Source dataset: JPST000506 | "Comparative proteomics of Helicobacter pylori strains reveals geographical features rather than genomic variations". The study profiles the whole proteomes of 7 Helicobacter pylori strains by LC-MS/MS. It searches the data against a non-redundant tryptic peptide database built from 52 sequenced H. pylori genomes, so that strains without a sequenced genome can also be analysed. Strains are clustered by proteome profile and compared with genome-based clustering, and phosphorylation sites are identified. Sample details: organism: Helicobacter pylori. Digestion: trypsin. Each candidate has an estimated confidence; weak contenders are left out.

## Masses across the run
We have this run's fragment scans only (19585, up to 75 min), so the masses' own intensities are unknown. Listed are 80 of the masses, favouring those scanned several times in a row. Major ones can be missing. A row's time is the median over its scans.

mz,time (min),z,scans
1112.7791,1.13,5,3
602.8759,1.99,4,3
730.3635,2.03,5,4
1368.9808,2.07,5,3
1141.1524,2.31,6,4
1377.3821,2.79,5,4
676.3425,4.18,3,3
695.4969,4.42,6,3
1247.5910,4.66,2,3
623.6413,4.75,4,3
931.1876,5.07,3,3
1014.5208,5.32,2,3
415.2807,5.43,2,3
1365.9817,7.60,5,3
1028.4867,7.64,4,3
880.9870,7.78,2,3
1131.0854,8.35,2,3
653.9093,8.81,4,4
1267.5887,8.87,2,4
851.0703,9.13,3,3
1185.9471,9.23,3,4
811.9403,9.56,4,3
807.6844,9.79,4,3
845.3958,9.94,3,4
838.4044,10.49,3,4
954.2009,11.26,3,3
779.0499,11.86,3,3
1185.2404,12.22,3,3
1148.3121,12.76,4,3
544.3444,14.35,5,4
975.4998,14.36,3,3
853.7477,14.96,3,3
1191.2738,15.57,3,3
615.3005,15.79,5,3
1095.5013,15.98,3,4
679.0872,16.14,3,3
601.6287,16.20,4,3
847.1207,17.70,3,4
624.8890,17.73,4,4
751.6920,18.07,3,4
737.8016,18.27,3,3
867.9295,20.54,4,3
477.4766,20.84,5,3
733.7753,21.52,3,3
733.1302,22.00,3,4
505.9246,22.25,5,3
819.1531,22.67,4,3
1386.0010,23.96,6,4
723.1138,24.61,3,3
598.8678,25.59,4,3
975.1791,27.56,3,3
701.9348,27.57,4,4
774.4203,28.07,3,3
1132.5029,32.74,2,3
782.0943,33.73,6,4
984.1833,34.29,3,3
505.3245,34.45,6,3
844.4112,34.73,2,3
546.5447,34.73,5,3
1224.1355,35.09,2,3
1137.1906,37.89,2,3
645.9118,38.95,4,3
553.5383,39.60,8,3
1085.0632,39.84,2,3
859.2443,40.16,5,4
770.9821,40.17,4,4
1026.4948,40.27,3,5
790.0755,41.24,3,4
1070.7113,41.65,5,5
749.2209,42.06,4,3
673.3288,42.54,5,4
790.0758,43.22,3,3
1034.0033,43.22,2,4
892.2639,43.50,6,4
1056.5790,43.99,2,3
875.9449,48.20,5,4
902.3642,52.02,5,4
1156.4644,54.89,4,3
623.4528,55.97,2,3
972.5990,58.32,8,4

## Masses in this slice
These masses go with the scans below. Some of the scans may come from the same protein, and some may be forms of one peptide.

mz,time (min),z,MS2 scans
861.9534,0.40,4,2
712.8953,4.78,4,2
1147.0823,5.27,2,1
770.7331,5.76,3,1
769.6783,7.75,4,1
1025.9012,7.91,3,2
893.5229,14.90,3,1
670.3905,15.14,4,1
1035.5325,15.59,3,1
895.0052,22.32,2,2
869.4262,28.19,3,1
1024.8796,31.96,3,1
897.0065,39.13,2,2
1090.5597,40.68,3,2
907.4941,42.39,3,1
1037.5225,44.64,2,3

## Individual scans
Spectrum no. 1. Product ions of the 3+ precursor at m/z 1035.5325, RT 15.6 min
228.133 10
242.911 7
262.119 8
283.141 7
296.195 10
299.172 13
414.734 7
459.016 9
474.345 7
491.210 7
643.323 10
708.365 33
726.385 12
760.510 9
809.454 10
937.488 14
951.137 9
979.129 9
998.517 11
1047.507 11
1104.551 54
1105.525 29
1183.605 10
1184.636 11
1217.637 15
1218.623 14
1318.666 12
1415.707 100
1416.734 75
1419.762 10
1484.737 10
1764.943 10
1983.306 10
Best hit: VTINPNAVFNIQNYTPTIGSAYTLFSMK
P(correct): 90%
Explained peaks:
- 228.133: IN internal
- 262.119: FN internal
- 283.141: PNA internal
- 296.195: b3-H2O
- 643.323: PNAVFN internal
- 708.365: y13++
- 726.385: y6
- 809.454: b8
- 1047.507: y9
- 1104.551: y10
- 1217.637: y11
- 1318.666: y12
- 1415.707: y13

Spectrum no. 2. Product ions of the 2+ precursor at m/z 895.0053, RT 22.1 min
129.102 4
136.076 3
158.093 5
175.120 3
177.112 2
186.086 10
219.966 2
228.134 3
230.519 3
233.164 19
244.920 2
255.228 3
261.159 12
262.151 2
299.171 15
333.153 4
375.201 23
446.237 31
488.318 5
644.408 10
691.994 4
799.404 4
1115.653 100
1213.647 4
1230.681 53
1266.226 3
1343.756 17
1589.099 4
Best hit: FLNAIDPFNLGVLLSR
P(correct): 99%
Explained peaks:
- 158.093: y1-NH3
- 175.120: y1
- 186.086: NA internal
- 228.134: LN internal
- 233.164: a2
- 261.159: b2
- 262.151: y2
- 299.171: LNA internal
- 375.201: b3
- 446.237: b4
- 488.318: y4
- 644.408: y6
- 1115.653: y10
- 1213.647: y11-NH3
- 1230.681: y11
- 1343.756: y12

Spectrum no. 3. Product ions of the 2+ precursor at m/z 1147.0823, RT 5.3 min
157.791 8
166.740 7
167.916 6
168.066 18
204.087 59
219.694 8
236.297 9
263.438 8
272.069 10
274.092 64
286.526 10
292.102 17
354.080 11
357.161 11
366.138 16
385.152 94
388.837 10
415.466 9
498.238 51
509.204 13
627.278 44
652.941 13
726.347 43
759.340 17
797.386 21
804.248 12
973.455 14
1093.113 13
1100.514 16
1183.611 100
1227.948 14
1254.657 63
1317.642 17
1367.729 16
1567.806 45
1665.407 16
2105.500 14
Best hit: [Gln->pyro-Glu]-QC[Carbamidomethyl]LLEAAELVPITLHLSC[Carbamidomethyl]DK
P(correct): 90%
Explained peaks:
- 272.069: b2
- 357.161: a3
- 385.152: b3
- 498.238: b4
- 509.204: y4
- 627.278: b5
- 759.340: y6
- 1183.611: y10

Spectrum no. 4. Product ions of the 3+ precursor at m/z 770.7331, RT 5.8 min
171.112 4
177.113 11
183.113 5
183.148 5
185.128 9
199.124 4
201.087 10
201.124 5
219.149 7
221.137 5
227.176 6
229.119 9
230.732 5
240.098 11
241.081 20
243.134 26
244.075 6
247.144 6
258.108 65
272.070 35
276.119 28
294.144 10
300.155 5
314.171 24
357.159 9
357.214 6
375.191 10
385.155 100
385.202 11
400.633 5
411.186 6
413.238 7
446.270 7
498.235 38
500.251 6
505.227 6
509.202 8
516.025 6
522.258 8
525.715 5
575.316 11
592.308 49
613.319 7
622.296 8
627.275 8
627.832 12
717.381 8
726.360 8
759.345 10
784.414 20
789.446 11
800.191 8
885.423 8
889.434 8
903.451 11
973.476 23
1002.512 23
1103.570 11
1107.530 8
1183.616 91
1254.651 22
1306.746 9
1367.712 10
Against scan 3, the neutral mass is about 17.03 Da heavier. The peaks in common include scan 3's y4, y6 and y10.
Best hit: QC[Carbamidomethyl]LLEAAELVPITLHLSC[Carbamidomethyl]DK
P(correct): 90%
Explained peaks:
- 272.070: b2-NH3
- 314.171: LEA internal
- 385.155: b3-NH3
- 413.238: AELV internal
- 498.235: b4-NH3
- 509.202: y4
- 592.308: y10++
- 627.275: b5-NH3
- 759.345: y6
- 973.476: y8
- 1183.616: y10

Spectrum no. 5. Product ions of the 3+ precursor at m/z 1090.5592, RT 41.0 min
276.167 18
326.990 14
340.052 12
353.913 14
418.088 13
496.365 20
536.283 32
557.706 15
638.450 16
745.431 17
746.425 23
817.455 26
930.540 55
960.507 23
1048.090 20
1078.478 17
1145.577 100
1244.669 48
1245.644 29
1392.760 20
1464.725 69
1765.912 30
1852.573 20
Best hit: [Carbamidomethyl]-HLDIPIAISDATSLTEAGYVGEDVENILTR
P(correct): 25%
Runners-up: H[Carbamidomethyl]LDIPIAISDATSLTEAGYVGEDVENILTR, probability 10%
The doubt is over which residue is modified.
Explained peaks under the best match:
- 276.167: y2
- 536.283: b4
- 745.431: y6
- 746.425: b6
- 817.455: b7
- 930.540: b8
- 1145.577: y10
- 1244.669: y11
- 1464.725: y13

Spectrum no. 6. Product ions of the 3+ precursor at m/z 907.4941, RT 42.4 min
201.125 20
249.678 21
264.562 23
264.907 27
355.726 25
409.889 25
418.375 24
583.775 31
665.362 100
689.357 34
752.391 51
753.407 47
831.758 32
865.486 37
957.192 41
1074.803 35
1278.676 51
Best hit: GIQDLERLYQLLGDLQISQNLYK
P(correct): 60%
Explained peaks:
- 665.362: y5
- 752.391: y6
- 865.486: y7
- 1278.676: y11

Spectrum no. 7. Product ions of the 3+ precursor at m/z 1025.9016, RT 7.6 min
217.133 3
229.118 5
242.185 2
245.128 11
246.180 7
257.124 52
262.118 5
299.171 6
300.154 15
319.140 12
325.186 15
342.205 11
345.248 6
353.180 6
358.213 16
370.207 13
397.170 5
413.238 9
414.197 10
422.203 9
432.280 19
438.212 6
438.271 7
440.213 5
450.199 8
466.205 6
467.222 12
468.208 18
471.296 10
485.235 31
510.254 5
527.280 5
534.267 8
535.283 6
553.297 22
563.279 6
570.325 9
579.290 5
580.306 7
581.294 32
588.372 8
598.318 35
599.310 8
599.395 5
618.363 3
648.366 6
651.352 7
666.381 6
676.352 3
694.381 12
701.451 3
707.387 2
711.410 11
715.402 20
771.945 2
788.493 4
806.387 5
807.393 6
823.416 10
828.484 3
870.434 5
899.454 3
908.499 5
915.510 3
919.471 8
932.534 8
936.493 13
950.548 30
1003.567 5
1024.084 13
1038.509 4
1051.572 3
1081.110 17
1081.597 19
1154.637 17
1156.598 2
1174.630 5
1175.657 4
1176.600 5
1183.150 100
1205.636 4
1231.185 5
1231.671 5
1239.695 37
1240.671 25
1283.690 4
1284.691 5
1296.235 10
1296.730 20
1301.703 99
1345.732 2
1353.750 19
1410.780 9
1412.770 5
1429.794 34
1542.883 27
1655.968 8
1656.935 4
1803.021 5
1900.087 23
Best hit: ANALDLIGFNFPFIIKPNSAGSSLGVSVVK
P(correct): 98%
Explained peaks:
- 217.133: FP-CO internal
- 229.118: LD internal
- 242.185: IK internal
- 245.128: FP internal
- 246.180: y2
- 257.124: b3
- 262.118: FN internal
- 299.171: NAL internal
- 300.154: ALD internal
- 319.140: GFN internal
- 345.248: y3
- 353.180: b4-NH3
- 358.213: PFI internal
- 370.207: b4
- 413.238: ALDL internal
- 414.197: NALD internal
- 432.280: y4
- 466.205: GFNF internal
- 467.222: b5-H2O
- 468.208: b5-NH3
- 471.296: PFII internal
- 485.235: b5
- 570.325: a6
- 580.306: b6-H2O
- 581.294: b6-NH3
- 588.372: y6
- 598.318: b6
- 599.395: PFIIK internal
- 651.352: y14++
- 694.381: b7-NH3
- 701.451: y7
- 711.410: b7
- 715.402: y15++
- 771.945: y16++
- 788.493: y8
- 828.484: y17++
- 932.534: y10
- 950.548: y19++
- 1003.567: y11
- 1024.084: y20++
- 1081.110: y21++
- 1154.637: y22++
- 1174.630: y23-NH3++
- 1176.600: b11
- 1183.150: y23++
- 1231.185: y24-NH3++
- 1239.695: y24++
- 1283.690: y14-H2O
- 1284.691: y14-NH3
- 1296.235: y25++
- 1296.730: y25++ iso1
- 1301.703: y14
- 1353.750: y26++
- 1412.770: y15-NH3
- 1429.794: y15
- 1542.883: y16
- 1655.968: y17
- 1803.021: y18
- 1900.087: y19

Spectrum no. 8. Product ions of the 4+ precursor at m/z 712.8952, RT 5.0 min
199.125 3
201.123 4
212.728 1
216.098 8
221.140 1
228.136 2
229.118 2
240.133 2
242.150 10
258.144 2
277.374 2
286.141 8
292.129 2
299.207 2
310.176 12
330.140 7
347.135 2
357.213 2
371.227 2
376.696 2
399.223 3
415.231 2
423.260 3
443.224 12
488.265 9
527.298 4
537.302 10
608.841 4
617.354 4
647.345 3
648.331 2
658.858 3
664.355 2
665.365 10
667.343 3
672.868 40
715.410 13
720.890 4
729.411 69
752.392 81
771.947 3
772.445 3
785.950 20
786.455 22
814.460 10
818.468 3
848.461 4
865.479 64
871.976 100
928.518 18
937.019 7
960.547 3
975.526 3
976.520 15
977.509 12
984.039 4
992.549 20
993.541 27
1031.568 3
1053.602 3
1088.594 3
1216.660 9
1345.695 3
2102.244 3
Best hit: KGIQDLERLYQLLGDLQISQNLYK
P(correct): 99%
Explained peaks:
- 201.123: IS internal
- 216.098: SQ internal
- 228.136: NL internal
- 229.118: DL internal
- 242.150: IQ internal
- 286.141: LGD internal
- 292.129: YQ internal
- 299.207: b3
- 310.176: y2
- 330.140: SQN internal
- 376.696: y6++
- 399.223: LLGD internal
- 423.260: y3
- 443.224: ISQN internal
- 488.265: y8-H2O++
- 527.298: b9++
- 537.302: y4
- 608.841: b10++
- 648.331: y5-NH3
- 664.355: b11-NH3++
- 665.365: y5
- 672.868: b11++
- 720.890: b12-NH3++
- 729.411: b12++
- 752.392: y6
- 785.950: b13++
- 786.455: b13++ iso1
- 814.460: b14++
- 848.461: y7-NH3
- 865.479: y7
- 871.976: b15++
- 928.518: b16++
- 975.526: y8-H2O
- 976.520: y8-NH3
- 984.039: b17-NH3++
- 992.549: b17++
- 993.541: y8
- 1053.602: b9
- 1088.594: y9-H2O
- 1216.660: b10

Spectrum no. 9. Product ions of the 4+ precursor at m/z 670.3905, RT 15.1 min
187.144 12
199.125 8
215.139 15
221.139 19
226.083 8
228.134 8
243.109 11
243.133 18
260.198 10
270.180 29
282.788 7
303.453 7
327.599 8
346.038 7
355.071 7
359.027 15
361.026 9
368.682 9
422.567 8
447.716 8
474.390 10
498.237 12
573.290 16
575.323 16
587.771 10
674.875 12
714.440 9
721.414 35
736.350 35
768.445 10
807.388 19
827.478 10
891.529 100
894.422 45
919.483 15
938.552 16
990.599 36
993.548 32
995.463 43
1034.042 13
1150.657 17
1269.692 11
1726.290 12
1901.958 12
Best hit: GIVLDLRGNPGGLLNQAVGLSNLFIK
P(correct): 90%
Explained peaks:
- 228.134: GGL internal
- 260.198: y2
- 270.180: b3
- 575.323: b12++
- 721.414: y6
- 891.529: y8
- 938.552: b9
- 990.599: y9

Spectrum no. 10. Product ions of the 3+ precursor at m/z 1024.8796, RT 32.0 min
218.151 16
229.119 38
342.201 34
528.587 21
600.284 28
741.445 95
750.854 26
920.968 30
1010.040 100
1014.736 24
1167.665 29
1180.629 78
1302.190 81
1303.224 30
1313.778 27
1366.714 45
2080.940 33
Best hit: DLLEEIDLITLLQSLKEEVKDTNSDAK
P(correct): 60%
Explained peaks:
- 218.151: y2
- 229.119: b2
- 342.201: b3
- 600.284: b5
- 1010.040: y18++
- 1180.629: y21++

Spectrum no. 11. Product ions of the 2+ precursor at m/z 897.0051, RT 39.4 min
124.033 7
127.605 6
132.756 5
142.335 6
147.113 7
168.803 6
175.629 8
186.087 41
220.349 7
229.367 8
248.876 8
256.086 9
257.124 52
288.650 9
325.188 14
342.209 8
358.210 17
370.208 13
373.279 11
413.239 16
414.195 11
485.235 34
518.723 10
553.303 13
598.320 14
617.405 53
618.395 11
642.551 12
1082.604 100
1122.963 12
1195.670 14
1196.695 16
Relative to scan 7, this peptide measures about 1282.69 Da lighter. The peaks in common include that scan's b3, b4, b5 and b6. Shifted by that mass: scan 7's y17 to 373.279 (y3 here), y19 to 617.405 (y5 here).
Best hit: ANALDLIGFNFPFIIK
P(correct): 99%
Explained peaks:
- 147.113: y1
- 186.087: b2
- 257.124: b3
- 358.210: PFI internal
- 370.208: b4
- 373.279: y3
- 413.239: ALDL internal
- 414.195: NALD internal
- 485.235: b5
- 598.320: b6
- 617.405: y5
- 1082.604: y9

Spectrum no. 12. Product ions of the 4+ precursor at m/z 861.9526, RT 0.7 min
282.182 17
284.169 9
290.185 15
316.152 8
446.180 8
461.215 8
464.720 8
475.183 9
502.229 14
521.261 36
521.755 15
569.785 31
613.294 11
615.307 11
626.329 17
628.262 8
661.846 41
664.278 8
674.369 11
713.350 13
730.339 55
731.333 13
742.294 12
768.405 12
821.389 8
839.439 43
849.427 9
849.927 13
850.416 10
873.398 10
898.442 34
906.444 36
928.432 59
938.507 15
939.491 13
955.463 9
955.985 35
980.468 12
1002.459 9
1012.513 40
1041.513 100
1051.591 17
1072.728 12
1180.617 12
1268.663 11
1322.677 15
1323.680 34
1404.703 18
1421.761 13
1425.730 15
Best hit: AN[Ammonia-loss]GRAPYTNLPIAVLVNGGSASASEIVAGALQDHK
P(correct): 50%
Runners-up: ANGRAPYTN[Ammonia-loss]LPIAVLVNGGSASASEIVAGALQDHK, probability 20%
The doubt is over which residue is modified.
Explained peaks under the best match:
- 282.182: PIA internal
- 284.169: y2
- 464.720: b9++
- 521.261: b10++
- 569.785: b11++
- 626.329: b12++
- 661.846: b13++
- 713.350: b7
- 768.405: y7
- 839.439: y8
- 849.427: y18++
- 849.927: y18++ iso1
- 906.444: y19++
- 928.432: b9
- 938.507: y9
- 955.985: y20++
- 1012.513: y21++
- 1041.513: b10
- 1051.591: y10
- 1180.617: y11
- 1322.677: b13
- 1404.703: b14-NH3
- 1421.761: b14
- 1425.730: y14

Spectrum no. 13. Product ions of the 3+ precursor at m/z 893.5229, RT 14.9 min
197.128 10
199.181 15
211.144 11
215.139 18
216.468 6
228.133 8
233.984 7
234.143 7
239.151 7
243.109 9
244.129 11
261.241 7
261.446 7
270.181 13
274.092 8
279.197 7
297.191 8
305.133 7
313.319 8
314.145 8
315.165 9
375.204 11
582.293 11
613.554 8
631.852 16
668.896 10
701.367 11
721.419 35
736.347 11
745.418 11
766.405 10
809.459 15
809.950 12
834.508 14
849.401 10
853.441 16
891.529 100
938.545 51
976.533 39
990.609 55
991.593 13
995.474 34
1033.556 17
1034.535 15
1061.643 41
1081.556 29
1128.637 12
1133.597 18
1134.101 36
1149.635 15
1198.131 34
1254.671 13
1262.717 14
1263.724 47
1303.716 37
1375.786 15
Same neutral mass as scan 9, at another charge and at about the same time. Recurring here: scan 9's b3, b9, y6, y8 and y9.
Best hit: GIVLDLRGNPGGLLNQAVGLSNLFIK
P(correct): 90%
Explained peaks:
- 228.133: LN internal
- 243.109: NQ internal
- 270.181: b3
- 314.145: NQA internal
- 315.165: LSN internal
- 375.204: NLF internal
- 721.419: y6
- 745.418: b15++
- 809.459: b16++
- 834.508: y7
- 891.529: y8
- 938.545: b9
- 990.609: y9
- 1061.643: y10
- 1149.635: b12
- 1262.717: b13
- 1303.716: y12
- 1375.786: b14

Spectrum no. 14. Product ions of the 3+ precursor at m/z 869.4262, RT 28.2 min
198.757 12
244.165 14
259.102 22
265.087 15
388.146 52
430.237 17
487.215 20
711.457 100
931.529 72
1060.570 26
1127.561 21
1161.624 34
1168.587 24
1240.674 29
Best hit: [Carbamidomethyl]-SNEVWEC[Carbamidomethyl]LQEITEGYPVLLNR
P(correct): 40%
Explained peaks:
- 259.102: b2
- 388.146: b3
- 487.215: b4
- 711.457: y6
- 931.529: y8
- 1060.570: y9
- 1161.624: y10

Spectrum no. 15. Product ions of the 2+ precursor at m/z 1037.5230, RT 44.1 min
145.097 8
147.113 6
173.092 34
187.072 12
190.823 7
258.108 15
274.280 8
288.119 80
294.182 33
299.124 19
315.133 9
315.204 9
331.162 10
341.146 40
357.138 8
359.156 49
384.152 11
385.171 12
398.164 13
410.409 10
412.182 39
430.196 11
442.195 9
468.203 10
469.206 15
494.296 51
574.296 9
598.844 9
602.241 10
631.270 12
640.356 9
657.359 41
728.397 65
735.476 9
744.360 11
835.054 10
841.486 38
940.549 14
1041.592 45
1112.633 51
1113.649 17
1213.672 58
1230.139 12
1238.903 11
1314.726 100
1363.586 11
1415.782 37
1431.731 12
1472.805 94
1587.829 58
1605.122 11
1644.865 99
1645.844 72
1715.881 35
Best hit: TADAAGDGTTTATVLAYSIFK
P(correct): 99%
Explained peaks:
- 145.097: a2
- 147.113: y1
- 173.092: b2
- 187.072: AD internal
- 258.108: ADA internal
- 288.119: b3
- 294.182: y2
- 331.162: a4
- 341.146: b4-H2O
- 359.156: b4
- 412.182: b5-H2O
- 430.196: b5
- 469.206: b6-H2O
- 494.296: y4
- 602.241: b7
- 657.359: y5
- 728.397: y6
- 841.486: y7
- 940.549: y8
- 1041.592: y9
- 1112.633: y10
- 1213.672: y11
- 1314.726: y12
- 1415.782: y13
- 1472.805: y14
- 1587.829: y15
- 1644.865: y16
- 1715.881: y17

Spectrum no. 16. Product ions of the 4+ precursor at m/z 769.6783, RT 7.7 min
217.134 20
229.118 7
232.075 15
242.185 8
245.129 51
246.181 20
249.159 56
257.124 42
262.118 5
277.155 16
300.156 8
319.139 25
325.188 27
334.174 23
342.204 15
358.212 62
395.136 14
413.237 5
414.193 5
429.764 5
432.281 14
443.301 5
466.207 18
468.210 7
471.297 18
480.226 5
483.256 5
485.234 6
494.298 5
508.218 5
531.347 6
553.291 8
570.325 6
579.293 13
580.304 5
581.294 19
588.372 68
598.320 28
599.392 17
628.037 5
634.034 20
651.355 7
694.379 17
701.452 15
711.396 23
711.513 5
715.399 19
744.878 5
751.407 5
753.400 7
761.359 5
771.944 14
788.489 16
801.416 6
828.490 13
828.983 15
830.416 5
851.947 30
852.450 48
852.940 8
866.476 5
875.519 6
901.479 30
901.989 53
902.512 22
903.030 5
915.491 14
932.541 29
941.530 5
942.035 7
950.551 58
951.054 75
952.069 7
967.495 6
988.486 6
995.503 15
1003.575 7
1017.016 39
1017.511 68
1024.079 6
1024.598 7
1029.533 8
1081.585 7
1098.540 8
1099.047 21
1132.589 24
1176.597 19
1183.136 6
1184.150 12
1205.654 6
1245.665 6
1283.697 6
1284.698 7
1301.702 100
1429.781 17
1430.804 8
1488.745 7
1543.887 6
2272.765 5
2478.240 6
The same neutral mass as scan 7, at another charge and at about the same time. The peaks in common include scan 7's y14++, y15, y15++, y16++, y17++, y19++, y20++ and y23++.
Best hit: ANALDLIGFNFPFIIKPNSAGSSLGVSVVK
P(correct): 99%
Explained peaks:
- 246.181: y2
- 257.124: b3
- 300.156: ALD internal
- 319.139: GFN internal
- 342.204: LDL internal
- 358.212: PFI internal
- 413.237: ALDL internal
- 432.281: y4
- 466.207: GFNF internal
- 468.210: b5-NH3
- 471.297: PFII internal
- 485.234: b5
- 531.347: y5
- 570.325: a6
- 580.304: b6-H2O
- 581.294: b6-NH3
- 588.372: y6
- 598.320: b6
- 599.392: PFIIK internal
- 634.034: y19+++
- 651.355: y14++
- 694.379: b7-NH3
- 701.452: y7
- 711.396: b7
- 715.399: y15++
- 751.407: b8-NH3
- 771.944: y16++
- 788.489: y8
- 828.490: y17++
- 875.519: y9
- 915.491: b9
- 932.541: y10
- 941.530: y19-H2O++
- 942.035: y19-NH3++
- 950.551: y19++
- 951.054: y19++ iso1
- 1003.575: y11
- 1024.079: y20++
- 1029.533: b10
- 1176.597: b11
- 1183.136: y23++
- 1283.697: y14-H2O
- 1284.698: y14-H2O iso1
- 1301.702: y14
- 1429.781: y15

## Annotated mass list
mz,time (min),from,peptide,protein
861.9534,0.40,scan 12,AN[Ammonia-loss]GRAPYTNLPIAVLVNGGSASASEIVAGALQDHK (only a guess),"Carboxyl-terminal protease (A0A6F8E842), if the peptide is right"
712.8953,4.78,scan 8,KGIQDLERLYQLLGDLQISQNLYK,hisS
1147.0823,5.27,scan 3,[Gln->pyro-Glu]-QC[Carbamidomethyl]LLEAAELVPITLHLSC[Carbamidomethyl]DK,a variant or close relative of Exonuclease (A0AAE5NZJ4)
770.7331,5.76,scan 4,QC[Carbamidomethyl]LLEAAELVPITLHLSC[Carbamidomethyl]DK,a variant or close relative of Exonuclease (A0AAE5NZJ4)
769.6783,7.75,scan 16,ANALDLIGFNFPFIIKPNSAGSSLGVSVVK,a variant or close relative of ddl
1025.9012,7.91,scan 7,ANALDLIGFNFPFIIKPNSAGSSLGVSVVK,a variant or close relative of ddl
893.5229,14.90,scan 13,GIVLDLRGNPGGLLNQAVGLSNLFIK,Carboxyl-terminal protease (A0A6F8E842)
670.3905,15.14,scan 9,GIVLDLRGNPGGLLNQAVGLSNLFIK,Carboxyl-terminal protease (A0A6F8E842)
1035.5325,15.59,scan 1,VTINPNAVFNIQNYTPTIGSAYTLFSMK,a variant or close relative of Toxin (A0A7K1P1H8)
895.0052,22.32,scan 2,FLNAIDPFNLGVLLSR,HNH endonuclease (A0A7K1NZ65)
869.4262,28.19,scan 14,[Carbamidomethyl]-SNEVWEC[Carbamidomethyl]LQEITEGYPVLLNR (only a guess),"rpoBC, if the peptide is right"
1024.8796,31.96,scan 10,DLLEEIDLITLLQSLKEEVKDTNSDAK (uncertain),"rpoBC, if the peptide is right"
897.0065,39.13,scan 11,ANALDLIGFNFPFIIK,ddl
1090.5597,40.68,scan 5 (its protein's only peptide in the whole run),[Carbamidomethyl]-HLDIPIAISDATSLTEAGYVGEDVENILTR (only a guess),"clpX, if the peptide is right (rests on one peptide)"
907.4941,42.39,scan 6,GIQDLERLYQLLGDLQISQNLYK (uncertain),"hisS, if the peptide is right"
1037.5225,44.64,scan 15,TADAAGDGTTTATVLAYSIFK,groEL

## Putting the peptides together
- Scans 7, 11 and 16: 2 peptides of D-alanine--D-alanine ligase (ddl, A0ABD4B674) or of its close relatives.